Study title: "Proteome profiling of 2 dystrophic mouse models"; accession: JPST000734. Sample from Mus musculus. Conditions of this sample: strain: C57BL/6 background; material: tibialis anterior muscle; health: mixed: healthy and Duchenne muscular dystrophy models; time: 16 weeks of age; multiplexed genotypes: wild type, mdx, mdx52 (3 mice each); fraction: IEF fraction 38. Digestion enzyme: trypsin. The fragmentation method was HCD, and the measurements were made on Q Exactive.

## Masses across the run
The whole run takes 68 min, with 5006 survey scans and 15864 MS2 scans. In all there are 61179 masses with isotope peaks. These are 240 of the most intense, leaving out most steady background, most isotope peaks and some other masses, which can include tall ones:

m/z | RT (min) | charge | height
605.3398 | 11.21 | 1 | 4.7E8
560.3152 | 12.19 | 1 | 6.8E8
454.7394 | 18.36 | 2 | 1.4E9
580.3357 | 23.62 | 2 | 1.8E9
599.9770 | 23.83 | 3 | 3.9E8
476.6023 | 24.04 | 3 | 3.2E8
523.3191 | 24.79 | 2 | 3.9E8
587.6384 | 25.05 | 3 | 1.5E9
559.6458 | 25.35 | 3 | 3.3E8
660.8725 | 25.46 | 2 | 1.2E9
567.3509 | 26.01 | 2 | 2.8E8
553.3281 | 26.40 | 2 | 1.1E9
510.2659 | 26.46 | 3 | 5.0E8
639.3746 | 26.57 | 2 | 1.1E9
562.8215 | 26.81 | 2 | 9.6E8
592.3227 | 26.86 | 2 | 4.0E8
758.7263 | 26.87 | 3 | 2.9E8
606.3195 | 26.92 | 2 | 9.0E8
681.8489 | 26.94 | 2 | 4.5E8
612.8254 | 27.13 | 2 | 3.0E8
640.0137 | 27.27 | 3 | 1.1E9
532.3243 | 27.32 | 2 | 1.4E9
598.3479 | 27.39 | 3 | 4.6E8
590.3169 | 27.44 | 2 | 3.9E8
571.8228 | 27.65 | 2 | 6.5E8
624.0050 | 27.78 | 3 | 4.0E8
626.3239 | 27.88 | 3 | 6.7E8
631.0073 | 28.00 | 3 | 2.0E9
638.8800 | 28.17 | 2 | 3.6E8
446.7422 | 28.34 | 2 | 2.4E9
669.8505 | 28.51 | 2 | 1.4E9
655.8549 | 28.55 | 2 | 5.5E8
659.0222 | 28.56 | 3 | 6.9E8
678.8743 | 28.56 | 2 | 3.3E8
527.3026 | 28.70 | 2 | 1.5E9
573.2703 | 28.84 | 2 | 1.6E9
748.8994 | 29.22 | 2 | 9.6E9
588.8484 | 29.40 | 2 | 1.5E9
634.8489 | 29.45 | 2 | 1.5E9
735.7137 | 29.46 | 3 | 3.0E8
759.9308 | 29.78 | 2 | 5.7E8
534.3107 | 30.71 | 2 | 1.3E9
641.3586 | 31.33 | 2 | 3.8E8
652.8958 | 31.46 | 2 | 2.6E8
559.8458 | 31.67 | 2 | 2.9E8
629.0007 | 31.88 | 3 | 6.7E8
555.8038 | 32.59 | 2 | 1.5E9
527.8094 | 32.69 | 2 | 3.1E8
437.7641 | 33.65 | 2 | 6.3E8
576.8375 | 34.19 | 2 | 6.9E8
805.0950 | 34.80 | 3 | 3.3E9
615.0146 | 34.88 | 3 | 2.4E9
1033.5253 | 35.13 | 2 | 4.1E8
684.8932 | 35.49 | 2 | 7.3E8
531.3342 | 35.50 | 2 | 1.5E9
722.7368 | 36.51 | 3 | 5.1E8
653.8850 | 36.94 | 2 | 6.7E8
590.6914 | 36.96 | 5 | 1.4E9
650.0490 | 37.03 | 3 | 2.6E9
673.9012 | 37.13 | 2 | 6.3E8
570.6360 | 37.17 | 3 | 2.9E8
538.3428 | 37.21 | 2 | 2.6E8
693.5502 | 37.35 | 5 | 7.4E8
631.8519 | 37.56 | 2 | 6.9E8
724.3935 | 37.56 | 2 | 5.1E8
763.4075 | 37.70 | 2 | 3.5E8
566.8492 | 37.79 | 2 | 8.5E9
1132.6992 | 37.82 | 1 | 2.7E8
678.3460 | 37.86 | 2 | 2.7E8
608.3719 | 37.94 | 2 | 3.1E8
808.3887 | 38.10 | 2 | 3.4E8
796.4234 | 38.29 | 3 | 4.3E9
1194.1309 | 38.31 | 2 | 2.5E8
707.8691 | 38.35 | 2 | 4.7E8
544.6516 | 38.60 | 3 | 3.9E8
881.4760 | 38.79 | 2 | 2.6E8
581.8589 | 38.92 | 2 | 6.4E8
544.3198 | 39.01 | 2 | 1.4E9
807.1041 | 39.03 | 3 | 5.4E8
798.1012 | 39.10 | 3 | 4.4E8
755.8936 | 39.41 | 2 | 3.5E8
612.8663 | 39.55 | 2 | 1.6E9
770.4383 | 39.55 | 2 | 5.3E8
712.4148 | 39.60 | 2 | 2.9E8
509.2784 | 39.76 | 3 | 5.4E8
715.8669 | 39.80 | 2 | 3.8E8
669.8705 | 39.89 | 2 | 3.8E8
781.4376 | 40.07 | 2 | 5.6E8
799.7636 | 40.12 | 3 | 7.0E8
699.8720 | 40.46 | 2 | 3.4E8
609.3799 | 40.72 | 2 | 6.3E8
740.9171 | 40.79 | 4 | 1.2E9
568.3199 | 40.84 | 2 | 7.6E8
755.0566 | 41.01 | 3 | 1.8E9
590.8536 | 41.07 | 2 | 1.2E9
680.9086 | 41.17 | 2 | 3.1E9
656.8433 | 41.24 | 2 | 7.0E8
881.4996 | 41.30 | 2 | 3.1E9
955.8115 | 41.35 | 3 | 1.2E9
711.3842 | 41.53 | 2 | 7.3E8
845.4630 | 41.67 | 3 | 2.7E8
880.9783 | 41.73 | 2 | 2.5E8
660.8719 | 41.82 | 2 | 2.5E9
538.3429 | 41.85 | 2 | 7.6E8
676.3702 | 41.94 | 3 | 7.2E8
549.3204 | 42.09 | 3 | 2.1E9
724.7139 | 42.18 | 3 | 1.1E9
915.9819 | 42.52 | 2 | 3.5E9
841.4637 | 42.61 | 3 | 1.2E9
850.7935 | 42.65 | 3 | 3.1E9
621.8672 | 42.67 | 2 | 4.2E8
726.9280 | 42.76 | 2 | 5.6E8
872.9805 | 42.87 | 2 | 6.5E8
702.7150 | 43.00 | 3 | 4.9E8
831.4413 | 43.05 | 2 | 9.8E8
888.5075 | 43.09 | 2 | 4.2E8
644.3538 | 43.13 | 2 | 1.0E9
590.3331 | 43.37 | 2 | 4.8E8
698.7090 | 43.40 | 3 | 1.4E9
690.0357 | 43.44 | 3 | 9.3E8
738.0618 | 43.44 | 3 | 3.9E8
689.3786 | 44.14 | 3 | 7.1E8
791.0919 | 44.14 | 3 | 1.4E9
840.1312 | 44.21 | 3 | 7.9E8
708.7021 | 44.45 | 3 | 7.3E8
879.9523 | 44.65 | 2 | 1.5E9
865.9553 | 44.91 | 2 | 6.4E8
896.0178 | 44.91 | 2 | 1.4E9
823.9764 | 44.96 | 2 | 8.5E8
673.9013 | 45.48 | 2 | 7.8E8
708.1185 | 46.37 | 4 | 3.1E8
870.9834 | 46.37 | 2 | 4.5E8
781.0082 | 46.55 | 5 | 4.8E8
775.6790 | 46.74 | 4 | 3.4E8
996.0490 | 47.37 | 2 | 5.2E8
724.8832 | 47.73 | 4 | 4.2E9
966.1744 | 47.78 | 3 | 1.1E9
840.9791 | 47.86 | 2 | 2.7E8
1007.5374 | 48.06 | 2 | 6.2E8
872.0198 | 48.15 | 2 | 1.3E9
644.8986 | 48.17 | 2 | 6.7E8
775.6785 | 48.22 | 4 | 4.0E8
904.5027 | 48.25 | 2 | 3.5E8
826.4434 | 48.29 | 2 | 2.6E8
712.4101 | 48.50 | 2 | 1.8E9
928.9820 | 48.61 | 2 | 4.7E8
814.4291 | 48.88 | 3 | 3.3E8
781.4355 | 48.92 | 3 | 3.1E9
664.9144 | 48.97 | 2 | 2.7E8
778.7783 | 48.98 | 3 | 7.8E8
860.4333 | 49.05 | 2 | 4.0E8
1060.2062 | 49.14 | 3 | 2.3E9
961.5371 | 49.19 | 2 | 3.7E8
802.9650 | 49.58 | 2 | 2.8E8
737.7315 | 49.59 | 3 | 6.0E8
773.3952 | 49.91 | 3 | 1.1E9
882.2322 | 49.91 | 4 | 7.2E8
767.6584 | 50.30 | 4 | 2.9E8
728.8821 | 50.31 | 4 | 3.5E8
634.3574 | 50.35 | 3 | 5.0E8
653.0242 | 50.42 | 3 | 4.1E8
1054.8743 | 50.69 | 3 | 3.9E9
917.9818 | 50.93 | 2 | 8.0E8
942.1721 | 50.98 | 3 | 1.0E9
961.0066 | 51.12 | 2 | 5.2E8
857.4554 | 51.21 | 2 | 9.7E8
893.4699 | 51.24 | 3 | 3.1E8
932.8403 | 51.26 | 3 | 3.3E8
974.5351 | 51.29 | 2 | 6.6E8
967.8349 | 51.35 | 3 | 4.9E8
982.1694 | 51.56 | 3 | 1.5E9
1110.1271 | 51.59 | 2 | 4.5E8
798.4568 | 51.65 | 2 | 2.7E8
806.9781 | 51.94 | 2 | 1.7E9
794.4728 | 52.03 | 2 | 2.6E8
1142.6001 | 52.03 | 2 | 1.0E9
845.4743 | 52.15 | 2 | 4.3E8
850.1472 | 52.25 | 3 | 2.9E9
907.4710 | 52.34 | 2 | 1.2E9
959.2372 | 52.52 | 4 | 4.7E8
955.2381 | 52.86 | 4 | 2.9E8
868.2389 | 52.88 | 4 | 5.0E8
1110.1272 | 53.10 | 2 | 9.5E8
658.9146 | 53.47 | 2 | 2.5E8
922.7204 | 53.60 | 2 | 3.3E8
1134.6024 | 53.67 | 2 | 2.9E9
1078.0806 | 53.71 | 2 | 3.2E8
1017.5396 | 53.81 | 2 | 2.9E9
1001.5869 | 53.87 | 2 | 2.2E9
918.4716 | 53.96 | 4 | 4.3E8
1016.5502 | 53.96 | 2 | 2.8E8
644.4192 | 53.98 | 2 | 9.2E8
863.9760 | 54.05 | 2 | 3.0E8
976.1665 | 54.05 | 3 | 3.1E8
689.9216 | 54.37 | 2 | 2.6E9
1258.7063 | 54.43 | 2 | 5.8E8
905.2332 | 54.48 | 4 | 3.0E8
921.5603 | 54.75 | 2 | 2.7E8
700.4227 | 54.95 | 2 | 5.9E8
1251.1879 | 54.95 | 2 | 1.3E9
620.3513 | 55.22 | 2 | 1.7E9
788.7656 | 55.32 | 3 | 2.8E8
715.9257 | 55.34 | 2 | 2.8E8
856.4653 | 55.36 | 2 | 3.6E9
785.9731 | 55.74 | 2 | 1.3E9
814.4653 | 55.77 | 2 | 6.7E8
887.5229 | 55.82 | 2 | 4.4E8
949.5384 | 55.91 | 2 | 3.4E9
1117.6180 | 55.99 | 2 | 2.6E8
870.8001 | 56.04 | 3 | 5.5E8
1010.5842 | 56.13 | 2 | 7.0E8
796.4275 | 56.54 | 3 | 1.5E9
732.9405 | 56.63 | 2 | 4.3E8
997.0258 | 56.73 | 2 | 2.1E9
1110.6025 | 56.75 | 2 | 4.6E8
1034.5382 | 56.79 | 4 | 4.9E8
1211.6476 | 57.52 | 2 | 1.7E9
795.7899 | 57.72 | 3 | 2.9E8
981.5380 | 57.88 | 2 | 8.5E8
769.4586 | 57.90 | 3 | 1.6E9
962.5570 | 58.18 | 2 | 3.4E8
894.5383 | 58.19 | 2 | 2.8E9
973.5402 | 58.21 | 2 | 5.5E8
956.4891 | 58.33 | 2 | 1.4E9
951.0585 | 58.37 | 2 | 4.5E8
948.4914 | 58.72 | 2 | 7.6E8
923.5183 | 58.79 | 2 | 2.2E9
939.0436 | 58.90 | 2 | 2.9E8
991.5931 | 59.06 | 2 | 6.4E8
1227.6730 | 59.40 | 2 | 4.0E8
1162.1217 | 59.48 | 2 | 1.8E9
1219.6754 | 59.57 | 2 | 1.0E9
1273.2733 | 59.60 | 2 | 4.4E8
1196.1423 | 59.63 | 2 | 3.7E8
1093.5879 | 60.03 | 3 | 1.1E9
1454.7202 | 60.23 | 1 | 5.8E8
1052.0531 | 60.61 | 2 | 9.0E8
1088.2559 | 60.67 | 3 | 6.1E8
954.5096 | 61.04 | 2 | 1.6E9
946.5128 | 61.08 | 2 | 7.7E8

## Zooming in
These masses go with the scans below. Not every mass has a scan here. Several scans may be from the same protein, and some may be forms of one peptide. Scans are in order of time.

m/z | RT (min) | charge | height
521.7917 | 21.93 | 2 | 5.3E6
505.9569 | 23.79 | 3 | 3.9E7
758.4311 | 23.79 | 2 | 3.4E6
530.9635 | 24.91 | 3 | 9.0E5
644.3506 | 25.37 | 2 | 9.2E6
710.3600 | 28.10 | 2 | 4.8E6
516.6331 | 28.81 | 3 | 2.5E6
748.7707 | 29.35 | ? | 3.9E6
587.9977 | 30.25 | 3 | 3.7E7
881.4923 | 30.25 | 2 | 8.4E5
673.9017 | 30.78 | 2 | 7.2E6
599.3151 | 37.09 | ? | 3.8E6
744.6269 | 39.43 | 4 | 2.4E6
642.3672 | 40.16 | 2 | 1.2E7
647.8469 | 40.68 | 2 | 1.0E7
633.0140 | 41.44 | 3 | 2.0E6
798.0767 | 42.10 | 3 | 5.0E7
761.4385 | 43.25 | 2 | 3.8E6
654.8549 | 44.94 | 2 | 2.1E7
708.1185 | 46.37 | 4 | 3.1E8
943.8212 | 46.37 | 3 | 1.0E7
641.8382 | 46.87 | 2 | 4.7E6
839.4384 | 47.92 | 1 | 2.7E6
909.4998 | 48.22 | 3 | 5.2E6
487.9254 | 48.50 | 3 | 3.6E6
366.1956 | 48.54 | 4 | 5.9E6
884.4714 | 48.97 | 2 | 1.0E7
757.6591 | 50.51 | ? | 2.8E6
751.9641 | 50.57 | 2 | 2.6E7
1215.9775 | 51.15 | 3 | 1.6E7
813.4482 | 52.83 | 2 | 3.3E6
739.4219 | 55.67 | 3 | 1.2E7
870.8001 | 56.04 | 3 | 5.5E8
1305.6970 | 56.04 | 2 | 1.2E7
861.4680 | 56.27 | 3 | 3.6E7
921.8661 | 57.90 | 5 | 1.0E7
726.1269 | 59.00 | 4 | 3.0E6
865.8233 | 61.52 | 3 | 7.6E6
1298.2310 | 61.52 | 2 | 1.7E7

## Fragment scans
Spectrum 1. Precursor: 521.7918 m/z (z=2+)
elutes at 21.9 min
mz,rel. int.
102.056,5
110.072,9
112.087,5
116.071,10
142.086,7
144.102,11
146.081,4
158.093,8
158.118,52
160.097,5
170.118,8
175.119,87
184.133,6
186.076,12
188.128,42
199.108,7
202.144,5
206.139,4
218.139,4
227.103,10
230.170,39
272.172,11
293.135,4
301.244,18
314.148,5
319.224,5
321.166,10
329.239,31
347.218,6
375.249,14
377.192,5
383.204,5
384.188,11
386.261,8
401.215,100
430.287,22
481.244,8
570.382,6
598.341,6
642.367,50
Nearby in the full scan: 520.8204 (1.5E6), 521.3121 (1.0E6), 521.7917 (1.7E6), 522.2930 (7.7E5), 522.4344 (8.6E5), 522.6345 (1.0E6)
Assignment: (tmt)-VTPDPER
Confidence in the match: 35%
Protein: Signal recognition particle subunit SRP72 (Srp72, F8VQC1), if the peptide is right
Ion assignments: 102.06: imm E, 112.09: imm R-NH3, 158.09: y1-NH3, 175.12: y1, 199.11: internal TP, 227.10: internal PE, 230.17: intact tag, 301.24: a1, 329.24: b1, 383.20: y3-H2O, 384.19: y3-NH3, 401.22: y3, 430.29: b2, 642.37: b4

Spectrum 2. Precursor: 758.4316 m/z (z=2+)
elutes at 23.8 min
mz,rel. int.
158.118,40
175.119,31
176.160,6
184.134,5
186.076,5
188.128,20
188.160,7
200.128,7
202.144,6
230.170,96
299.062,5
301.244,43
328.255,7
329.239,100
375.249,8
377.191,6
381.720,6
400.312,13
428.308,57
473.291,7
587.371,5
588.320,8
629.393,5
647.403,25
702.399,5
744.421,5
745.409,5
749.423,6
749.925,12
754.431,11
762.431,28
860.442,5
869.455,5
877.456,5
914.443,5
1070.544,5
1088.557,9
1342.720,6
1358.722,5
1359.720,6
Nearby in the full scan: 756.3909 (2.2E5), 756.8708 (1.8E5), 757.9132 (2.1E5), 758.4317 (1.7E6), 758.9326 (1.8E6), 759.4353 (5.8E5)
Assignment: (tmt)-VVPNN(deam)DK(tmt)DR
Confidence in the match: 99%
Protein: Filamin-C (Flnc, Q8VHX6)
Ion assignments: 175.12: y1, 230.17: intact tag, 301.24: a1, 329.24: b1, 381.72: y4^2, 400.31: a2, 428.31: b2, 473.29: internal DK(tmt), 588.32: internal N(deam)DK(tmt), 629.39: y3-H2O, 647.40: y3, 744.42: y4-H2O, 745.41: y4-NH3, 749.42: precursor-H2O^2, 749.93: precursor-NH3^2, 754.43: b5, 762.43: y4, 869.46: b6, 877.46: y5, 914.44: internal PNN(deam)DK(tmt)D, 1070.54: y7-H2O, 1088.56: y7

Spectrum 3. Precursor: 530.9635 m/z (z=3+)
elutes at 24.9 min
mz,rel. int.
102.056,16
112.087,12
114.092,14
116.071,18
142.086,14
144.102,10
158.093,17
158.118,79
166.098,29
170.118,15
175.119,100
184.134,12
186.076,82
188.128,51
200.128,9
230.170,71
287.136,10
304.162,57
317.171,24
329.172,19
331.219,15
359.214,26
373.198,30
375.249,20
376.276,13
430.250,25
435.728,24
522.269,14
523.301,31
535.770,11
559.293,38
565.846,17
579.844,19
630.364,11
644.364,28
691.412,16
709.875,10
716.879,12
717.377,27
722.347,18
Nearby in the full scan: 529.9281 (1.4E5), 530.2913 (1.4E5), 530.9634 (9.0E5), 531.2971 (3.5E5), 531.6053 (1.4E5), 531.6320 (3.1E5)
Assignment: (tmt)-EAEEK(tmt)LEER
Confidence in the match: 99%
Protein: Axin-1 (Axin1, O35625)
Ion assignments: 102.06: imm E, 112.09: imm R-NH3, 158.09: y1-NH3, 175.12: y1, 230.17: intact tag, 287.14: y2-NH3, 304.16: y2, 331.22: a1, 359.21: b1, 430.25: b2, 523.30: b5^2, 559.29: b3, 579.84: b6^2, 644.36: b7^2

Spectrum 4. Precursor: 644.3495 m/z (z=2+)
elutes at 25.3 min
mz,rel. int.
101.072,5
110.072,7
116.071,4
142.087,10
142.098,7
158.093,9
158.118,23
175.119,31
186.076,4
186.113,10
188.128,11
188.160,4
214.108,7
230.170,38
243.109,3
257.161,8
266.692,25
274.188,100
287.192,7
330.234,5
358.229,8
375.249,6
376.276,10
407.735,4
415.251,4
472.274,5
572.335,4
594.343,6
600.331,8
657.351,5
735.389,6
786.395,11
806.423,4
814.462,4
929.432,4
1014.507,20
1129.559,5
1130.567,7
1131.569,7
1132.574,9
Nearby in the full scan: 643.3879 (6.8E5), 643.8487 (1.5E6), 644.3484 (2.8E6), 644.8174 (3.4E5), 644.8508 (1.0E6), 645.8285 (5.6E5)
Assignment: (tmt)-GAGGQGQ(deam)LDVR
Confidence in the match: 98%
Protein: Filamin-C (Flnc, Q8VHX6)
Ion assignments: 101.07: imm Q, 158.09: y1-NH3, 175.12: y1, 230.17: intact tag, 243.11: internal GGQ, 257.16: y2-NH3, 274.19: y2, 287.19: b1, 330.23: a2, 358.23: b2, 415.25: b3, 472.27: b4, 572.34: a5, 600.33: b5, 657.35: b6, 786.40: b7, 1014.51: b9

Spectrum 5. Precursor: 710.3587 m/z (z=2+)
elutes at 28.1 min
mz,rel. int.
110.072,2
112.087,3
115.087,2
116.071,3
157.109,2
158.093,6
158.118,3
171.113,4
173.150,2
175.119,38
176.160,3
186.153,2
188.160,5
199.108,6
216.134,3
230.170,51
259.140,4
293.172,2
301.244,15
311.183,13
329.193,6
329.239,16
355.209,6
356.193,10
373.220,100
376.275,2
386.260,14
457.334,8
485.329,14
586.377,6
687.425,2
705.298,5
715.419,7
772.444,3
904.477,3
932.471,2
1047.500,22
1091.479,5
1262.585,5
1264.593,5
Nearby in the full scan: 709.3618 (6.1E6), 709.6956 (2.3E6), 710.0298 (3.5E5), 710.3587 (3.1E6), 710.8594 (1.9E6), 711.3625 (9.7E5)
Assignment: (tmt)-VGVTEGC(cam)DPTR
Confidence in the match: 99%
Protein: Filamin-C (Flnc, Q8VHX6)
Ion assignments: 112.09: imm R-NH3, 157.11: y1-H2O, 158.09: y1-NH3, 171.11: internal PT-CO, 175.12: y1, 199.11: internal PT, 230.17: intact tag, 259.14: y2-NH3, 301.24: a1, 329.24: b1, 355.21: y3-H2O, 356.19: y3-NH3, 373.22: y3, 386.26: b2, 457.33: a3, 485.33: b3, 586.38: b4, 687.43: a5, 705.30: y6, 715.42: b5, 772.44: b6, 904.48: a7, 932.47: b7, 1047.50: b8, 1091.48: y10

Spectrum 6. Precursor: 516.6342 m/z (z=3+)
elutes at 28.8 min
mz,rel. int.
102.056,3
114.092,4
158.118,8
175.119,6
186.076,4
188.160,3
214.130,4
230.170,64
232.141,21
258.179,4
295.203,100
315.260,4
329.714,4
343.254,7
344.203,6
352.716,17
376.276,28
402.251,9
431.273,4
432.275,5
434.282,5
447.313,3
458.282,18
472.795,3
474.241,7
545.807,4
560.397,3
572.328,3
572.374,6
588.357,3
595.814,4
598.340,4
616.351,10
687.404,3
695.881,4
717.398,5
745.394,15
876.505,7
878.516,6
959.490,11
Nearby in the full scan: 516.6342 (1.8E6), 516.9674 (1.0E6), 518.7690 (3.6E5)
Assignment: (tmt)-LDGTEVN(deam)GRK(tmt)
Confidence in the match: 99%
Protein: Serine/arginine-rich splicing factor 4 (Srsf4, Q8VE97)
Ion assignments: 102.06: imm E, 214.13: internal GR, 230.17: intact tag, 258.18: y2-NH3^2, 295.20: y3^2, 315.26: a1, 343.25: b1, 344.20: y4-NH3^2, 352.72: y4^2, 376.28: y1, 402.25: y5^2, 458.28: b2, 545.81: y8^2, 572.37: y3-NH3, 588.36: a4, 598.34: b4-H2O, 616.35: b4, 687.40: y4-NH3, 717.40: a5, 745.39: b5, 959.49: b7

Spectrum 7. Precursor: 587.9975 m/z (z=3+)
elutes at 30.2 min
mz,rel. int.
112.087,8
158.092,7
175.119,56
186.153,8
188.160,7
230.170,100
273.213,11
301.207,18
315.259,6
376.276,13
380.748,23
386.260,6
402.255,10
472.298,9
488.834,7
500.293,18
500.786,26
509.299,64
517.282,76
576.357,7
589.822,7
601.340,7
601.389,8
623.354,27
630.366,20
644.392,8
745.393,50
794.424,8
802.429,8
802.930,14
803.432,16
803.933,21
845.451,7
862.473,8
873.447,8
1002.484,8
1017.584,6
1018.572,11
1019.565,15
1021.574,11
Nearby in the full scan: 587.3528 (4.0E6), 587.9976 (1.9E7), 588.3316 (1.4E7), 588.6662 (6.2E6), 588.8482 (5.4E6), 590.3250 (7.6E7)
Assignment: (tmt)-ATDLDQEVK(tmt)ER
Confidence in the match: 99%
Protein: Cullin-associated NEDD8-dissociated protein 2 (Cand2, Q6ZQ73)
Ion assignments: 112.09: imm R-NH3, 158.09: y1-NH3, 175.12: y1, 230.17: intact tag, 273.21: a1, 301.21: b1, 380.75: y4^2, 402.26: b2, 500.29: y6-H2O^2, 500.79: y6-NH3^2, 509.30: y6^2, 517.28: b3, 623.35: y8^2, 630.37: b4, 644.39: y3-NH3, 745.39: b5, 845.45: a6, 873.45: b6, 1017.58: y6

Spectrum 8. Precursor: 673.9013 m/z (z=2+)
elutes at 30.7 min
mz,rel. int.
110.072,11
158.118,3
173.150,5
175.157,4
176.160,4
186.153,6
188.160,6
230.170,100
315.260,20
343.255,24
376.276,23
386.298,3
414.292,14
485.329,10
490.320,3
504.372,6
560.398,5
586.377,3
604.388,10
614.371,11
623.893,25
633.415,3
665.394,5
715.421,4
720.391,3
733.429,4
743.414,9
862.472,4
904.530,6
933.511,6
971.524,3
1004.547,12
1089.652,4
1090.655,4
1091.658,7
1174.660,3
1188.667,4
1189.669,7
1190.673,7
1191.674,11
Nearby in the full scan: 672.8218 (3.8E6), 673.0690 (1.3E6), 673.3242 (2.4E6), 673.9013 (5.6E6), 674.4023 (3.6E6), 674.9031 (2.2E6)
Assignment: (tmt)-IAAEEK(succ)K(tmt)
Confidence in the match: 90%
Protein: ATP synthase F(0) complex subunit e, mitochondrial (Atp5me, Q06185)
Ion assignments: 230.17: intact tag, 315.26: a1, 343.26: b1, 376.28: y1, 386.30: a2, 414.29: b2, 485.33: b3, 586.38: y2-H2O, 604.39: y2, 614.37: b4, 665.39: precursor-NH3^2, 715.42: y3-H2O, 733.43: y3, 743.41: b5, 862.47: y4, 933.51: y5, 971.52: b6, 1004.55: y6

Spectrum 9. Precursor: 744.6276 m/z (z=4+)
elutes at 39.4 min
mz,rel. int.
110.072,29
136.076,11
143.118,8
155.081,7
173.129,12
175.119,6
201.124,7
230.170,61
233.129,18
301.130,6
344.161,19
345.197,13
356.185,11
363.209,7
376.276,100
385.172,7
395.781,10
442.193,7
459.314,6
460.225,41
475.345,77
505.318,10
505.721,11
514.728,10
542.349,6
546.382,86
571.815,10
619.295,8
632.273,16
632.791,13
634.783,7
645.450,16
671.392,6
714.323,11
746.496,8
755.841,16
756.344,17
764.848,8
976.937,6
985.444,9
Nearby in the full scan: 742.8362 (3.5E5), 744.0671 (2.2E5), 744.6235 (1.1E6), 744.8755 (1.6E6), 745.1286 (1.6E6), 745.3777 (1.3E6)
Assignment: (tmt)-DN(deam)GDGTHTVHYTPATDGPYTVAVK(tmt)
Confidence in the match: 99%
Protein: Filamin-C (Flnc, Q8VHX6)
Ion assignments: 110.07: imm H, 136.08: imm Y, 155.08: internal GP, 173.13: internal TV-CO, 201.12: internal TV, 230.17: intact tag, 301.13: internal HY, 345.20: b1, 376.28: y1, 385.17: internal PATD, 442.19: internal PATDG, 460.23: b2, 475.35: y2, 505.72: b8-H2O^2, 514.73: b8^2, 546.38: y3, 632.27: b4, 632.79: b10^2, 645.45: y4, 714.32: b11^2, 746.50: y5, 755.84: b12-H2O^2, 756.34: b12-H2O^2 isotope, 764.85: b12^2, 985.44: b17^2

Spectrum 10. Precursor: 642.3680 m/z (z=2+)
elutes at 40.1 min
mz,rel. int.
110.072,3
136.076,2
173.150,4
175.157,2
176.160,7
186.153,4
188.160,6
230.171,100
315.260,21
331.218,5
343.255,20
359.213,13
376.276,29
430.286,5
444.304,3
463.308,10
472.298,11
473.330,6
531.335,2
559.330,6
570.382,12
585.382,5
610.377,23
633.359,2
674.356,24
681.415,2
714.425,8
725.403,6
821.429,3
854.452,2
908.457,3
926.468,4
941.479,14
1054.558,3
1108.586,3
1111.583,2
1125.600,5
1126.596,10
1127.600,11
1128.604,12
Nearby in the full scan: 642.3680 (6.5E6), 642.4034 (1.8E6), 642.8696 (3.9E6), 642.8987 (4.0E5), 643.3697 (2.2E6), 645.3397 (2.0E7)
Assignment: (tmt)-ISEDFSK(tmt)
Confidence in the match: 99%
Protein: Superkiller complex protein 2 (Skic2, Q6NZR5)
Ion assignments: 230.17: intact tag, 315.26: a1, 343.26: b1, 376.28: y1, 430.29: b2, 463.31: y2, 531.34: a3, 559.33: b3, 610.38: y3, 633.36: precursor-H2O^2, 674.36: b4, 725.40: y4, 821.43: b5, 854.45: y5, 908.46: b6, 941.48: y6

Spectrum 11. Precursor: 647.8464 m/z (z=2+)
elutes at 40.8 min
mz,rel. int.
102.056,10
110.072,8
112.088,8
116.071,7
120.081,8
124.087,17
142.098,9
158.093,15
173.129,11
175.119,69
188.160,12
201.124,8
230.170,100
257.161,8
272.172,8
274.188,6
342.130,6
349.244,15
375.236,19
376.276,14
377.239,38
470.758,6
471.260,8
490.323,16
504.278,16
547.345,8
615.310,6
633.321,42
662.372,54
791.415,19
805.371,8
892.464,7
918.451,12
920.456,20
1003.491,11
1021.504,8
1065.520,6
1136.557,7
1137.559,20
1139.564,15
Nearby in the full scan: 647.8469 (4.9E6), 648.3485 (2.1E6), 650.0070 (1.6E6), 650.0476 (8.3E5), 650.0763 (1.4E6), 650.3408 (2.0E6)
Assignment: (tmt)-FLGDEETVR
Confidence in the match: 99%
Protein: Phosphoglycerate mutase 2 (Pgam2, O70250) (or a close relative)
Ion assignments: 102.06: imm E, 112.09: imm R-NH3, 120.08: imm F, 158.09: y1-NH3, 173.13: internal TV-CO, 175.12: y1, 201.12: internal TV, 230.17: intact tag, 257.16: y2-NH3, 274.19: y2, 349.24: a1, 375.24: y3, 377.24: b1, 490.32: b2, 504.28: y4, 547.35: b3, 615.31: y5-H2O, 633.32: y5, 662.37: b4, 791.42: b5, 805.37: y7, 892.46: a6, 918.45: y8, 920.46: b6, 1003.49: b7-H2O, 1021.50: b7

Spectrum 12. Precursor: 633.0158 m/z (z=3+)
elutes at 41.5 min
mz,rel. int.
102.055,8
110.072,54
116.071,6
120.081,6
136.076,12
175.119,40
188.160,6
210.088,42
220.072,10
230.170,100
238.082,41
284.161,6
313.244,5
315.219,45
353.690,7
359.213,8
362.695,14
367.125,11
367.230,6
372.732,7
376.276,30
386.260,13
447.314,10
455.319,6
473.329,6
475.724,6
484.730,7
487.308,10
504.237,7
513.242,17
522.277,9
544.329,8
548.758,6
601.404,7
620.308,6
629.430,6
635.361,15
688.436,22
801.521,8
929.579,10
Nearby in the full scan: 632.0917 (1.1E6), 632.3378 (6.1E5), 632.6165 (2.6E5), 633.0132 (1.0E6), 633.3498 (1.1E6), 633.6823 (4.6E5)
Assignment: (tmt)-HEK(succ)EDGAISTIVLR
Confidence in the match: 85%
Protein: T-complex protein 1 subunit theta (Cct8, P42932)
Ion assignments: 102.06: imm E, 110.07: imm H, 175.12: y1, 230.17: intact tag, 353.69: b3-H2O^2, 362.70: b3^2, 367.23: b1, 475.72: b5-H2O^2, 484.73: b5^2, 504.24: b6-H2O^2, 513.24: b6^2, 548.76: b7^2, 601.40: y5, 688.44: y6, 801.52: y7, 929.58: y9

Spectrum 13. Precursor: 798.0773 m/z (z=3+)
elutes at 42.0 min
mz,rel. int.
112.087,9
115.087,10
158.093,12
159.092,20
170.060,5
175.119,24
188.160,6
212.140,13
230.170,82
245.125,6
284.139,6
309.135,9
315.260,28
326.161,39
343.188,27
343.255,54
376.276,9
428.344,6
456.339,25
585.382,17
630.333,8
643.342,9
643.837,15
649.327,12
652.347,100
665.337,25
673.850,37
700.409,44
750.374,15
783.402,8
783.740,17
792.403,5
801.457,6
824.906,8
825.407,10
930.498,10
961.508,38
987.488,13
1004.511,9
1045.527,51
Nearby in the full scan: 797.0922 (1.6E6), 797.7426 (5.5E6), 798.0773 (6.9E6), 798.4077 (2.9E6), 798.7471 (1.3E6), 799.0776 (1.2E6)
Assignment: (tmt)-LIEDTEDWRPRTGTTQ(deam)SR isolated at M+1
Confidence in the match: 90%
Protein: PDZ and LIM domain protein 5 (Pdlim5, Q8CI51)
Ion assignments: 112.09: imm R-NH3, 158.09: y1-NH3, 159.09: imm W, 175.12: y1, 230.17: intact tag, 245.13: y2-NH3, 315.26: a1, 343.19: internal WR, 343.26: b1, 428.34: a2, 456.34: b2, 585.38: b3, 665.34: y11-NH3^2, 673.85: y11^2, 700.41: b4, 801.46: b5, 930.50: b6, 987.49: y9-NH3, 1004.51: y9, 1045.53: b7

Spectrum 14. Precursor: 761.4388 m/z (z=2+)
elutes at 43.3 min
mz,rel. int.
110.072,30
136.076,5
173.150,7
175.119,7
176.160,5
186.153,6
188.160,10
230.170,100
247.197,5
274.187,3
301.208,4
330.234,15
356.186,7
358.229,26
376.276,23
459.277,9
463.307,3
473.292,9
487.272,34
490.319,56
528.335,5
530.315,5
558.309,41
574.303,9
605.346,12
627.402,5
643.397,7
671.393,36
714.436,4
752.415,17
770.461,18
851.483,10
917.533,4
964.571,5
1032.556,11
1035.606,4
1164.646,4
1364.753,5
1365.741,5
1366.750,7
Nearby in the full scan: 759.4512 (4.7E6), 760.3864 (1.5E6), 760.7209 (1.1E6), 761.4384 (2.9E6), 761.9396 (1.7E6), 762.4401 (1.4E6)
Assignment: (tmt)-QEALVFDNK(tmt)
Confidence in the match: 99%
Protein: Alpha-actinin-2 (Actn2, Q9JI91)
Ion assignments: 230.17: intact tag, 330.23: a1, 358.23: b1, 376.28: y1, 459.28: a2, 473.29: y2-NH3, 487.27: b2, 490.32: y2, 530.32: a3, 558.31: b3, 605.35: y3, 643.40: a4, 671.39: b4, 752.42: y4, 770.46: b5, 851.48: y5, 917.53: b6, 964.57: y6, 1032.56: b7, 1035.61: y7, 1164.65: y8

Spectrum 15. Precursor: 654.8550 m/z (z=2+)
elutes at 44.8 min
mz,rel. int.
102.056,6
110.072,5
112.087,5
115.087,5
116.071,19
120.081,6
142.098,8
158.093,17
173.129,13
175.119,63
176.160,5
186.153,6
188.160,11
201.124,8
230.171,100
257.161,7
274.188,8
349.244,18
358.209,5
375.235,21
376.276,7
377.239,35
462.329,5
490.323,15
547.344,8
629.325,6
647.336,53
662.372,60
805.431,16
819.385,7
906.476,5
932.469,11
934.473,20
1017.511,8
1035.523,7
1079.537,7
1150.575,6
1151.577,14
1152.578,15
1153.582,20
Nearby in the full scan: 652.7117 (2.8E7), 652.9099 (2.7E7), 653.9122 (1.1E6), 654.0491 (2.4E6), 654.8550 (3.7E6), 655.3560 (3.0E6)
Compared with scan 11, the neutral mass is about 14.02 Da heavier. Recurring here: that scan's b1, b2, b3, b4, y1, y2 and y3. Moved by the same mass: that scan's b5 to 805.43, b6 to 934.47, b7 to 1035.52, y5 to 647.34, y7 to 819.39.
Assignment: (tmt)-FLGDE(me)ETVR
Confidence in the match: 85%
Protein: Phosphoglycerate mutase 2 (Pgam2, O70250) (or a close relative)
Ion assignments: 102.06: imm E, 112.09: imm R-NH3, 120.08: imm F, 158.09: y1-NH3, 173.13: internal TV-CO, 175.12: y1, 201.12: internal TV, 230.17: intact tag, 257.16: y2-NH3, 274.19: y2, 349.24: a1, 358.21: y3-NH3, 375.24: y3, 377.24: b1, 462.33: a2, 490.32: b2, 547.34: b3, 629.33: y5-H2O, 647.34: y5, 662.37: b4, 805.43: b5, 819.39: y7, 906.48: a6, 932.47: y8, 934.47: b6, 1017.51: b7-H2O, 1035.52: b7

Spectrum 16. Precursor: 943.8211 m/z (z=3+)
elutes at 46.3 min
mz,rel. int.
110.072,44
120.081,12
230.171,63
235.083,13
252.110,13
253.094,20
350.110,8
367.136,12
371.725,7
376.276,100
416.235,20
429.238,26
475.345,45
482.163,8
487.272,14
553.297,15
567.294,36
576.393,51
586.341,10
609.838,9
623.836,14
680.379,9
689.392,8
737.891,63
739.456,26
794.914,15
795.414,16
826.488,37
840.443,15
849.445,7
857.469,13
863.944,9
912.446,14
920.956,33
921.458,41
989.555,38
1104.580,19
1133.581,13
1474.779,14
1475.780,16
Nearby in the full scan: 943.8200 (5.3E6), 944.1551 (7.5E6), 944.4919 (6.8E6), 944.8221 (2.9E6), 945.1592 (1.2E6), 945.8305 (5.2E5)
Assignment: (tmt)-GEAVRDFEIIDNHDYSYTVK(tmt)
Confidence in the match: 99%
Protein: Filamin-C (Flnc, Q8VHX6)
Ion assignments: 110.07: imm H, 120.08: imm F, 230.17: intact tag, 252.11: internal NH, 253.09: internal HD, 367.14: internal DNH, 371.73: b5^2, 376.28: y1, 416.24: b2, 429.24: b6^2, 475.35: y2, 482.16: internal DNHD, 487.27: b3, 567.29: b8^2, 576.39: y3, 586.34: b4, 623.84: b9^2, 680.38: b10^2, 737.89: b11^2, 739.46: y4, 794.91: b12^2, 795.41: b12^2 isotope, 826.49: y5, 840.44: b6-NH3, 857.47: b6, 912.45: b14-NH3^2, 920.96: b14^2, 921.46: b14^2 isotope, 989.56: y6, 1104.58: y7, 1133.58: b8, 1474.78: b11, 1475.78: b11 isotope

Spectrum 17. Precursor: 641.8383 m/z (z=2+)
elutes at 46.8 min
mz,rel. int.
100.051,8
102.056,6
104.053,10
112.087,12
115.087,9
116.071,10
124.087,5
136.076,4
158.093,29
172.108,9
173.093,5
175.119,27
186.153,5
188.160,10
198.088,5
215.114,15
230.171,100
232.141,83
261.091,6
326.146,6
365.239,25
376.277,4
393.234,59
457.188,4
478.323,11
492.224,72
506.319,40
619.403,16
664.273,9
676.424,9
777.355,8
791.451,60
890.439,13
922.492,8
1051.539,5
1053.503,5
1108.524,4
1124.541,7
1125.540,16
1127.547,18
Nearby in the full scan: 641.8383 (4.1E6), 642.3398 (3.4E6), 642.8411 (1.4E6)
Assignment: (tmt)-YLLGDMEGR
Confidence in the match: 99%
Protein: DNA damage-binding protein 1 (Ddb1, Q3U1J4)
Ion assignments: 102.06: imm E, 104.05: imm M, 112.09: imm R-NH3, 136.08: imm Y, 158.09: y1-NH3, 175.12: y1, 215.11: y2-NH3, 230.17: intact tag, 232.14: y2, 261.09: internal ME, 365.24: a1, 393.23: b1, 478.32: a2, 492.22: y4, 506.32: b2, 619.40: b3, 664.27: y6, 676.42: b4, 777.36: y7, 791.45: b5, 890.44: y8, 922.49: b6, 1051.54: b7

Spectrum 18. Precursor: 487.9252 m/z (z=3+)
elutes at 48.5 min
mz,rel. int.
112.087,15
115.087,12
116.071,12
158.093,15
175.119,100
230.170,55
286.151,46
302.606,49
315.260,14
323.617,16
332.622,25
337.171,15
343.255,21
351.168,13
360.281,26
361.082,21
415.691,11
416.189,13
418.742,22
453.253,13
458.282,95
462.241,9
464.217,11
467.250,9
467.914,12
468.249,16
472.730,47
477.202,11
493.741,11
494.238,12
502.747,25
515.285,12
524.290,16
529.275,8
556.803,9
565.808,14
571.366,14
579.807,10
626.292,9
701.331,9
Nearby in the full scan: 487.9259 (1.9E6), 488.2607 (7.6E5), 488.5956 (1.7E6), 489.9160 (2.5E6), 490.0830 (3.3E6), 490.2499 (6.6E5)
Assignment: not identified

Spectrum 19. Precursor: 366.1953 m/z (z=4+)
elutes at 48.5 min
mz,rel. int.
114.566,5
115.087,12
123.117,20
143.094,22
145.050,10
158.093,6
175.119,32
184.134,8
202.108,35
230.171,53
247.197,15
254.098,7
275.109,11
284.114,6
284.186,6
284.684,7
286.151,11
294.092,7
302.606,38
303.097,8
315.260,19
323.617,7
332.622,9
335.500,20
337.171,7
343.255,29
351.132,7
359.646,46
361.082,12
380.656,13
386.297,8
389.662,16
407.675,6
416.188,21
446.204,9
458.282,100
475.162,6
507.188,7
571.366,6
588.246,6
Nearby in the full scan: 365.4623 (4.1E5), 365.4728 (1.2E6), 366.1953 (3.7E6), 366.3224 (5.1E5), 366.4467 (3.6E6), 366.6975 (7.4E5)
Assignment: (tmt)-IDIIPNPQER + a calcium ion in place of two protons (+37.947 Da) (site open)
Confidence in the match: 90%
Protein: Heat shock protein HSP 90-beta (Hsp90ab1, P11499)
Ion assignments: 158.09: y1-NH3, 175.12: y1, 230.17: intact tag, 275.11: y4-H2O^2, 284.11: y4^2, 315.26: a1, 332.62: y5-NH3^2, 343.26: b1, 380.66: y6-H2O^2, 389.66: y6^2, 446.20: y7^2, 458.28: b2, 571.37: b3

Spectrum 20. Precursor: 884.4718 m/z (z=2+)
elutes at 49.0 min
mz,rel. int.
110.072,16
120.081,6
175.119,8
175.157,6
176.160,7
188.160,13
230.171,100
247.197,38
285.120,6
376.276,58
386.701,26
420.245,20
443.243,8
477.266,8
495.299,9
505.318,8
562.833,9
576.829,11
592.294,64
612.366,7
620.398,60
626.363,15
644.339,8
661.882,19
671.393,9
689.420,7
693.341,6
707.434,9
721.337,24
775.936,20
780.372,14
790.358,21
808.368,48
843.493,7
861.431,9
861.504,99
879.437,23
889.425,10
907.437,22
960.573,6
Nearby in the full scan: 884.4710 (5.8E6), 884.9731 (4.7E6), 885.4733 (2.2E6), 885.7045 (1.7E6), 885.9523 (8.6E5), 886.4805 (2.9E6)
Assignment: (tmt)-W(kyn)GDESVPGSPFK(tmt)
Confidence in the match: 90%
Protein: Filamin-C (Flnc, Q8VHX6)
Ion assignments: 120.08: imm F, 230.17: intact tag, 376.28: y1, 420.25: b1, 477.27: b2, 592.29: b3, 620.40: y3, 689.42: y4-H2O, 693.34: a4, 707.43: y4, 721.34: b4, 780.37: a5, 790.36: b5-H2O, 808.37: b5, 843.49: y6-H2O, 861.50: y6, 879.44: a6, 889.43: b6-H2O, 907.44: b6, 960.57: y7

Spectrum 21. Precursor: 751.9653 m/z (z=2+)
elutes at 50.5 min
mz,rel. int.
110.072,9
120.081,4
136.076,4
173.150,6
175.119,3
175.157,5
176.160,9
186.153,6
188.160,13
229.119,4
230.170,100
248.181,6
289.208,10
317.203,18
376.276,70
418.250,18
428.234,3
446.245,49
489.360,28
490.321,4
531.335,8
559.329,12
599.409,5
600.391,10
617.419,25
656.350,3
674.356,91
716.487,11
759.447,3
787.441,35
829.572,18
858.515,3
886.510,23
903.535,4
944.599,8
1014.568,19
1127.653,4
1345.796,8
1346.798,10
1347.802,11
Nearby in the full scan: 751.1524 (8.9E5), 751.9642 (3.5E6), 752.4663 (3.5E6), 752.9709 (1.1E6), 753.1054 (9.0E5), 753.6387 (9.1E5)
Assignment: (tmt)-SEIDLVQIK(tmt)
Confidence in the match: 99%
Protein: Annexin A7 (Anxa7, Q07076)
Ion assignments: 229.12: internal ID, 230.17: intact tag, 289.21: a1, 317.20: b1, 376.28: y1, 418.25: a2, 428.23: b2-H2O, 446.25: b2, 489.36: y2, 531.34: a3, 559.33: b3, 599.41: y3-H2O, 600.39: y3-NH3, 617.42: y3, 656.35: b4-H2O, 674.36: b4, 716.49: y4, 759.45: a5, 787.44: b5, 829.57: y5, 858.52: a6, 886.51: b6, 944.60: y6, 1014.57: b7, 1127.65: b8

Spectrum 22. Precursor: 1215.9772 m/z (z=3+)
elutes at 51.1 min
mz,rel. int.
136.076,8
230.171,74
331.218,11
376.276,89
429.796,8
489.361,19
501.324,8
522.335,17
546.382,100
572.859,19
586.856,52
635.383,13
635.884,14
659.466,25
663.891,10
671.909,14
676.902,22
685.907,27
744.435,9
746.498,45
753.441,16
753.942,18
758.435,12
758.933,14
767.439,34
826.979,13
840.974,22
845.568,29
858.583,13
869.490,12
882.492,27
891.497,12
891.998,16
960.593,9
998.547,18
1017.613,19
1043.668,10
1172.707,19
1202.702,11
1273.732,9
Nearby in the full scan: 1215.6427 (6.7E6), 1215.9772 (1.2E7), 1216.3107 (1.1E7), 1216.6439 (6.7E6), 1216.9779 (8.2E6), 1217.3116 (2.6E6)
Assignment: (tmt)-TGLK(tmt)ANEPTYFTVDC(cam)SEAGQGDVSIGIK(tmt) isolated at M+1
Confidence in the match: 99%
Protein: Filamin-C (Flnc, Q8VHX6)
Ion assignments: 136.08: imm Y, 230.17: intact tag, 331.22: b1, 376.28: y1, 429.80: b4^2, 489.36: y2, 501.32: b3, 522.34: b6^2, 546.38: y3, 586.86: b7^2, 635.38: b8^2, 635.88: b8^2 isotope, 659.47: y4, 676.90: b9-H2O^2, 685.91: b9^2, 746.50: y5, 758.44: b10-H2O^2, 758.93: b10-NH3^2, 767.44: b10^2, 840.97: b11^2, 845.57: y6, 858.58: b4, 882.49: b12-H2O^2, 891.50: b12^2, 892.00: b12^2 isotope, 960.59: y7, 998.55: b14^2, 1017.61: y8, 1043.67: b6, 1172.71: b7, 1202.70: y10, 1273.73: y11

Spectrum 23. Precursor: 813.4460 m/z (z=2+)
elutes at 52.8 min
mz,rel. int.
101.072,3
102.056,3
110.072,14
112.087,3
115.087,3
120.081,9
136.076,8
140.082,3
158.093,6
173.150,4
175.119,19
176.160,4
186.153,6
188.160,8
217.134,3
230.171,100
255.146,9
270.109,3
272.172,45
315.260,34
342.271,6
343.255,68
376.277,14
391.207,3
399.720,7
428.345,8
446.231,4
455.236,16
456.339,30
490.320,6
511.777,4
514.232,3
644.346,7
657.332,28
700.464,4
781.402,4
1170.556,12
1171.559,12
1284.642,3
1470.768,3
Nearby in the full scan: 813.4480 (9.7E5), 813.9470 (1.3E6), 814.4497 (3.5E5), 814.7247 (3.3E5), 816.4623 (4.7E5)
Assignment: (tmt)-LLPFGPDGQAEPR
Confidence in the match: 99%
Protein: Neural precursor cell expressed, developmentally down-regulated gene 4-like (Nedd4l, A0A571BG49)
Ion assignments: 101.07: imm Q, 102.06: imm E, 112.09: imm R-NH3, 120.08: imm F, 158.09: y1-NH3, 175.12: y1, 230.17: intact tag, 255.15: y2-NH3, 270.11: internal GPD, 272.17: y2, 315.26: a1, 343.26: b1, 428.35: a2, 456.34: b2, 514.23: internal PFGPD, 657.33: y6, 700.46: b4, 1170.56: y11, 1171.56: y11 isotope

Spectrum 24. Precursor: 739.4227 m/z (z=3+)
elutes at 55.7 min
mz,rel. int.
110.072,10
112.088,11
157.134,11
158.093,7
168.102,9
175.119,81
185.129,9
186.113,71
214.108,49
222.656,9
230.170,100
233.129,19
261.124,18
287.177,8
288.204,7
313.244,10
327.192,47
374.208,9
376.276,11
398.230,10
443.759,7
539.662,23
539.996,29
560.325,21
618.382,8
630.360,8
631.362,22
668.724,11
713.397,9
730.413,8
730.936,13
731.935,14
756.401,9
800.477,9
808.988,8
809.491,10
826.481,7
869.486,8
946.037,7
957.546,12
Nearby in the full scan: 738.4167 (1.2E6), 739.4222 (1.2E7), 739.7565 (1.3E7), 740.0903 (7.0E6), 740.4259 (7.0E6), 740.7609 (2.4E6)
Assignment: (tmt)-ILASDK(succ)PYILAEELRR
Confidence in the match: 40%
Protein: Alpha-actinin-2 (Actn2, Q9JI91), if the peptide is right
Ion assignments: 112.09: imm R-NH3, 158.09: y1-NH3, 175.12: y1, 222.66: y3^2, 230.17: intact tag, 287.18: y4^2, 443.76: y7^2, 630.36: y10^2, 756.40: y6-NH3, 869.49: y7-NH3, 957.55: b6

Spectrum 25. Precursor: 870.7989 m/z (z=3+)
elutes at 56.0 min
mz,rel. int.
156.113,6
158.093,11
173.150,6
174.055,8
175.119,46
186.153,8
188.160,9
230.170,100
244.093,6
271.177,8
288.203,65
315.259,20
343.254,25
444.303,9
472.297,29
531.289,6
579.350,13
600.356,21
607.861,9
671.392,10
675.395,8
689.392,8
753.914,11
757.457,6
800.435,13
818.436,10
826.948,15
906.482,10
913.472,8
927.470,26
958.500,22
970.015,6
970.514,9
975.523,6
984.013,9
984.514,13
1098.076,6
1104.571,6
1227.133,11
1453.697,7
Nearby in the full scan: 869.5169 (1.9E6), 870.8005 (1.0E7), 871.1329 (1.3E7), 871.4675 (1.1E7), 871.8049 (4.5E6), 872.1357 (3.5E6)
Assignment: (tmt)-LEQAEK(tmt)GYEEW(diox)LLNEIR
Confidence in the match: 90%
Protein: Alpha-actinin-2 (Actn2, Q9JI91) (or a close relative)
Ion assignments: 158.09: y1-NH3, 175.12: y1, 230.17: intact tag, 244.09: internal NE, 271.18: y2-NH3, 288.20: y2, 315.26: a1, 343.25: b1, 444.30: a2, 472.30: b2, 531.29: y4, 579.35: b6^2, 600.36: b3, 607.86: b7^2, 671.39: b4, 689.39: b8^2, 753.91: b9^2, 757.46: y6, 800.44: b5, 818.44: b10^2, 927.47: b11^2, 958.50: y7-NH3, 975.52: y7, 984.01: b12^2, 984.51: b12^2 isotope, 1104.57: y8, 1453.70: y11

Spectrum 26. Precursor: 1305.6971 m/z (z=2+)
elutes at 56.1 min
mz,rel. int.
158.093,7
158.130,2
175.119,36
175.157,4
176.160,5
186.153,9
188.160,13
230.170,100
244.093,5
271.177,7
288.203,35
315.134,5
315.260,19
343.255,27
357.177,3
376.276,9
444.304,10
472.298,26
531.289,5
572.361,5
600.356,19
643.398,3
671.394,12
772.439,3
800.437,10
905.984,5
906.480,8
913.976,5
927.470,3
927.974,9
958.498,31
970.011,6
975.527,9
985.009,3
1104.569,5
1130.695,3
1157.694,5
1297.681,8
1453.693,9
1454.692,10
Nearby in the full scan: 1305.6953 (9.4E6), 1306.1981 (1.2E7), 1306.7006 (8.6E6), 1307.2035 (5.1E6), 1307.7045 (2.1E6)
The same neutral mass as scan 25, at another charge and at about the same time. Shared peaks include that scan's b5, b11^2, y1, y2, y4, y7, y8 and y11.
Assignment: (tmt)-LEQAEK(tmt)GYEEW(diox)LLNEIR
Confidence in the match: 90%
Protein: Alpha-actinin-2 (Actn2, Q9JI91) (or a close relative)
Ion assignments: 158.09: y1-NH3, 175.12: y1, 230.17: intact tag, 244.09: internal NE, 271.18: y2-NH3, 288.20: y2, 315.26: a1, 343.26: b1, 357.18: internal LNE, 444.30: a2, 472.30: b2, 531.29: y4, 572.36: a3, 600.36: b3, 643.40: a4, 671.39: b4, 772.44: a5, 800.44: b5, 905.98: y12^2, 906.48: y12^2 isotope, 927.47: b11^2, 958.50: y7-NH3, 975.53: y7, 1104.57: y8, 1157.69: b6, 1453.69: y11, 1454.69: y11 isotope

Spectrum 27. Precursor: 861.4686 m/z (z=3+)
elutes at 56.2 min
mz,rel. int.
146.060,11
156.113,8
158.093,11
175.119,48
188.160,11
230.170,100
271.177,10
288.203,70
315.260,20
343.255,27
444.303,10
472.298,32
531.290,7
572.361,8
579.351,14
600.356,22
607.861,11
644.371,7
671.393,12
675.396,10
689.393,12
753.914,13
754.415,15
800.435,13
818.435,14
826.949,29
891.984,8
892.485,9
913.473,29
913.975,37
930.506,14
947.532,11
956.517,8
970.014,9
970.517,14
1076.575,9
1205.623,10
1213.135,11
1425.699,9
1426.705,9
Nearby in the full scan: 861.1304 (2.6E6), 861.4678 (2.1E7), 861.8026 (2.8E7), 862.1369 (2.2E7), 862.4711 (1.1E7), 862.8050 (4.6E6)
Compared with scan 25, the neutral mass is about 27.99 Da lighter. Shared peaks include that scan's b6^2, b7^2, b8^2, b9^2, b10^2, y1, y2 and y4. Moved by the same mass, divided by the ion's charge: scan 25's b11^2 to 913.47, b12^2 to 970.01, y7 to 947.53, y8 to 1076.58, y11 to 1425.70.
Assignment: (tmt)-LEQAEK(tmt)GYEEW(kyn)LLNEIR
Confidence in the match: 90%
Protein: Alpha-actinin-2 (Actn2, Q9JI91) (or a close relative)
Ion assignments: 158.09: y1-NH3, 175.12: y1, 230.17: intact tag, 271.18: y2-NH3, 288.20: y2, 315.26: a1, 343.26: b1, 444.30: a2, 472.30: b2, 531.29: y4, 572.36: a3, 579.35: b6^2, 600.36: b3, 607.86: b7^2, 644.37: y5, 671.39: b4, 689.39: b8^2, 753.91: b9^2, 754.42: b9^2 isotope, 800.44: b5, 818.44: b10^2, 891.98: y12^2, 892.49: y12^2 isotope, 913.47: b11^2, 913.98: b11^2 isotope, 930.51: y7-NH3, 947.53: y7, 970.01: b12^2, 970.52: b12^2 isotope, 1076.58: y8, 1205.62: y9, 1425.70: y11, 1426.71: y11 isotope

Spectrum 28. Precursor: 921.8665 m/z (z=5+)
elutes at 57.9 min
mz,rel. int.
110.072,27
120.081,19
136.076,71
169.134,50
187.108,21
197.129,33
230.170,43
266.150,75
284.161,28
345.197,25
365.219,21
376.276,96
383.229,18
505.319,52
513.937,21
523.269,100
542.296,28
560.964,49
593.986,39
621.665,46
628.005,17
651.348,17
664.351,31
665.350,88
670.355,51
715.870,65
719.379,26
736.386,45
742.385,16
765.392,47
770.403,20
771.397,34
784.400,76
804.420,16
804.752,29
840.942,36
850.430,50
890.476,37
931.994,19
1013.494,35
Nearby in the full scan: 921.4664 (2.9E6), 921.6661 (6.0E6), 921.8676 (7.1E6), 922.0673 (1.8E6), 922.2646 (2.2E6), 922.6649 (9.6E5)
Assignment: (tmt)-DHEK(tmt)DAFEHIVTQFSSVPVSVVSDSYDIYNAC(cam)EK(tmt) isolated at M+2
Confidence in the match: 90%
Protein: Nicotinamide phosphoribosyltransferase (Nampt, Q99KQ4)
Ion assignments: 110.07: imm H, 120.08: imm F, 136.08: imm Y, 169.13: internal VP-CO, 187.11: internal SV, 197.13: internal VP, 230.17: intact tag, 266.15: internal SVP-H2O, 284.16: internal SVP, 345.20: b1, 376.28: y1, 383.23: internal SVPV, 505.32: y2, 523.27: b9^3, 542.30: b5^2, 560.96: b10^3, 593.99: b11^3, 651.35: b7^2, 665.35: y3, 670.36: b13^3, 715.87: b8^2, 719.38: b14^3, 736.39: y4, 784.40: b9^2, 840.94: b10^2, 850.43: y5, 890.48: b11^2, 931.99: b12-H2O^2, 1013.49: y6

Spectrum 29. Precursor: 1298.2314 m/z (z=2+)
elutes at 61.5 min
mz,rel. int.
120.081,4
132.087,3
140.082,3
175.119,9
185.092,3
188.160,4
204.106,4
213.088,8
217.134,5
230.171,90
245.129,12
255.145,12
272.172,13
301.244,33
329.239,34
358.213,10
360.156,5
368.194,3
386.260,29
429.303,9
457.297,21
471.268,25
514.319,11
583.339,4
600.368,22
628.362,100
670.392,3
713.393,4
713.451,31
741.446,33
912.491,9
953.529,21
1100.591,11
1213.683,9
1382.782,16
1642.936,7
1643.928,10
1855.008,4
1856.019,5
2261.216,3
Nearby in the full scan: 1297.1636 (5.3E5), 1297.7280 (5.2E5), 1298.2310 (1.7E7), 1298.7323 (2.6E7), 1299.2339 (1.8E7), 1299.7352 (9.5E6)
Assignment: (tmt)-VGAGNLPDFLPFLLAQIEAQPR
Confidence in the match: 99%
Protein: Cullin-associated NEDD8-dissociated protein 2 (Cand2, Q6ZQ73)
Ion assignments: 120.08: imm F, 175.12: y1, 185.09: internal PD-CO, 213.09: internal PD, 217.13: internal PF-CO, 230.17: intact tag, 245.13: internal PF, 255.15: y2-NH3, 272.17: y2, 301.24: a1, 329.24: b1, 358.21: internal FLP, 360.16: internal PDF, 386.26: b2, 429.30: a3, 457.30: b3, 471.27: y4, 514.32: b4, 600.37: a5, 628.36: b5, 670.39: internal PFLLAQ, 713.39: y6, 713.45: a6, 741.45: b6, 912.49: y8, 953.53: b8, 1100.59: b9, 1213.68: b10, 1382.78: y12, 1642.94: y14, 1643.93: y14 isotope, 1855.01: y16, 1856.02: y16 isotope

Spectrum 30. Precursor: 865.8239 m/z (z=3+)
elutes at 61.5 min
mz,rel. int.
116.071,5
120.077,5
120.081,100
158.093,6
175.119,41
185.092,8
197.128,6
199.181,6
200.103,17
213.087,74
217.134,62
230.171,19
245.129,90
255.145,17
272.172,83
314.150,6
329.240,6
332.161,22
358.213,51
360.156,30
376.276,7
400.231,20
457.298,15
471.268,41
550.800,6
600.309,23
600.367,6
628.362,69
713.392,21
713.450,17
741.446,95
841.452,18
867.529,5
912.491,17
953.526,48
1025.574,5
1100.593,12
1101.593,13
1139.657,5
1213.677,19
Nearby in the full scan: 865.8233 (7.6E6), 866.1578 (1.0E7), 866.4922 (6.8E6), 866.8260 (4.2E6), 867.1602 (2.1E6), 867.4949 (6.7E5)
The same neutral mass as scan 29, in a different charge state and at about the same time. Recurring here: that scan's b8, b9, b10, y1, y2, y4, y6 and y8.
Assignment: (tmt)-VGAGNLPDFLPFLLAQIEAQPR
Confidence in the match: 99%
Protein: Cullin-associated NEDD8-dissociated protein 2 (Cand2, Q6ZQ73)
Ion assignments: 120.08: imm F, 158.09: y1-NH3, 175.12: y1, 185.09: internal PD-CO, 200.10: internal AQ, 213.09: internal PD, 217.13: internal PF-CO, 230.17: intact tag, 245.13: internal PF, 255.15: y2-NH3, 272.17: y2, 329.24: b1, 358.21: internal FLP, 360.16: internal PDF, 400.23: y3, 457.30: b3, 471.27: y4, 600.31: y5, 600.37: a5, 628.36: b5, 713.39: y6, 713.45: a6, 741.45: b6, 841.45: y7, 912.49: y8, 953.53: b8, 1025.57: y9, 1100.59: b9, 1101.59: b9 isotope, 1213.68: b10

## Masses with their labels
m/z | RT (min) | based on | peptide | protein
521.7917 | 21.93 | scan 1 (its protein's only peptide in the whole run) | (tmt)-VTPDPER (only a guess) | Srp72, if the peptide is right (rests on one peptide)
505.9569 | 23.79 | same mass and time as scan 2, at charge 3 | (tmt)-VVPNN(deam)DK(tmt)DR | Flnc
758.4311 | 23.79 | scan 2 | (tmt)-VVPNN(deam)DK(tmt)DR | Flnc
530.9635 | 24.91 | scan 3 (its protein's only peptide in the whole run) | (tmt)-EAEEK(tmt)LEER | Axin1 (rests on one peptide)
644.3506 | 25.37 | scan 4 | (tmt)-GAGGQGQ(deam)LDVR | Flnc
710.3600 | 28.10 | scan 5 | (tmt)-VGVTEGC(cam)DPTR | Flnc
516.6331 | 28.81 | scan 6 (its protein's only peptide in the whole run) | (tmt)-LDGTEVN(deam)GRK(tmt) | Srsf4 (rests on one peptide)
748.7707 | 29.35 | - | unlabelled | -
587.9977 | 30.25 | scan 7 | (tmt)-ATDLDQEVK(tmt)ER | Cand2
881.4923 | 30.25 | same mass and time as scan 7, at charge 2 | (tmt)-ATDLDQEVK(tmt)ER | Cand2
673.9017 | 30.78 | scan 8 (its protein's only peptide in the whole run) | (tmt)-IAAEEK(succ)K(tmt) | Atp5me (rests on one peptide)
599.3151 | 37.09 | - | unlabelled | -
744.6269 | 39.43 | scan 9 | (tmt)-DN(deam)GDGTHTVHYTPATDGPYTVAVK(tmt) | Flnc
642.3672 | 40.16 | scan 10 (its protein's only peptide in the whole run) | (tmt)-ISEDFSK(tmt) | Skic2 (rests on one peptide)
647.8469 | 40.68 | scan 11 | (tmt)-FLGDEETVR | Pgam2 (or a close relative)
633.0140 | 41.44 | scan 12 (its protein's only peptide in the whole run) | (tmt)-HEK(succ)EDGAISTIVLR | Cct8 (rests on one peptide)
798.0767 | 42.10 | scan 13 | (tmt)-LIEDTEDWRPRTGTTQ(deam)SR isolated at M+1 | Pdlim5
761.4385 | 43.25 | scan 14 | (tmt)-QEALVFDNK(tmt) | Actn2
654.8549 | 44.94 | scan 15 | (tmt)-FLGDE(me)ETVR | Pgam2 (or a close relative)
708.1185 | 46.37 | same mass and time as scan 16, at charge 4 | (tmt)-GEAVRDFEIIDNHDYSYTVK(tmt) | Flnc
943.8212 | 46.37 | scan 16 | (tmt)-GEAVRDFEIIDNHDYSYTVK(tmt) | Flnc
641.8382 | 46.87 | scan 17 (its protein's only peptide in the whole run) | (tmt)-YLLGDMEGR | Ddb1 (rests on one peptide)
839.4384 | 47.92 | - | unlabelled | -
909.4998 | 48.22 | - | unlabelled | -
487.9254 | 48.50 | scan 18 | unlabelled | -
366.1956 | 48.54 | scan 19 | (tmt)-IDIIPNPQER + a calcium ion in place of two protons (+37.947 Da) (site open) | Hsp90ab1
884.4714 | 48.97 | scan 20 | (tmt)-W(kyn)GDESVPGSPFK(tmt) | Flnc
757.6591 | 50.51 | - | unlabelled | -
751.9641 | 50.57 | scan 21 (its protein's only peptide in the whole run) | (tmt)-SEIDLVQIK(tmt) | Anxa7 (rests on one peptide)
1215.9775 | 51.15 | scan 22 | (tmt)-TGLK(tmt)ANEPTYFTVDC(cam)SEAGQGDVSIGIK(tmt) isolated at M+1 | Flnc
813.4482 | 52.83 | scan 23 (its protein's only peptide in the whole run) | (tmt)-LLPFGPDGQAEPR | Nedd4l (rests on one peptide)
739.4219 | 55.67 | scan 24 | (tmt)-ILASDK(succ)PYILAEELRR (only a guess) | Actn2, if the peptide is right
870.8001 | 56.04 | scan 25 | (tmt)-LEQAEK(tmt)GYEEW(diox)LLNEIR | Actn2 (or a close relative)
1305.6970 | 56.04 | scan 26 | (tmt)-LEQAEK(tmt)GYEEW(diox)LLNEIR | Actn2 (or a close relative)
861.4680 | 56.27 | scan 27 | (tmt)-LEQAEK(tmt)GYEEW(kyn)LLNEIR | Actn2 (or a close relative)
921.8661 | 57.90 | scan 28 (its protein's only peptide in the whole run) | (tmt)-DHEK(tmt)DAFEHIVTQFSSVPVSVVSDSYDIYNAC(cam)EK(tmt) isolated at M+2 | Nampt (rests on one peptide)
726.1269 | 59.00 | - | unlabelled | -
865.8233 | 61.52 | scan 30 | (tmt)-VGAGNLPDFLPFLLAQIEAQPR | Cand2
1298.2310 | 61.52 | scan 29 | (tmt)-VGAGNLPDFLPFLLAQIEAQPR | Cand2

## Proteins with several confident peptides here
- Scans 2, 4, 5, 9, 16, 20 and 22: 7 peptides of Filamin-C (Flnc, Q8VHX6). These scans cover residues 327-335, 778-805, 913-932, 993-1003, 1343-1353, 1496-1519 and 2711-2722 of its 2726 residues.
- Scans 7, 29 and 30: 2 peptides of Cullin-associated NEDD8-dissociated protein 2 (Cand2, Q6ZQ73). These scans cover residues 579-589 and 887-908 of its 1235 residues.
- Scans 14, 25, 26 and 27: 2 peptides of Alpha-actinin-2 (Actn2, Q9JI91). These scans cover residues 378-394 and 703-711 of its 894 residues. 1 of the peptides could also come from a close relative. Scan 24 may belong here too.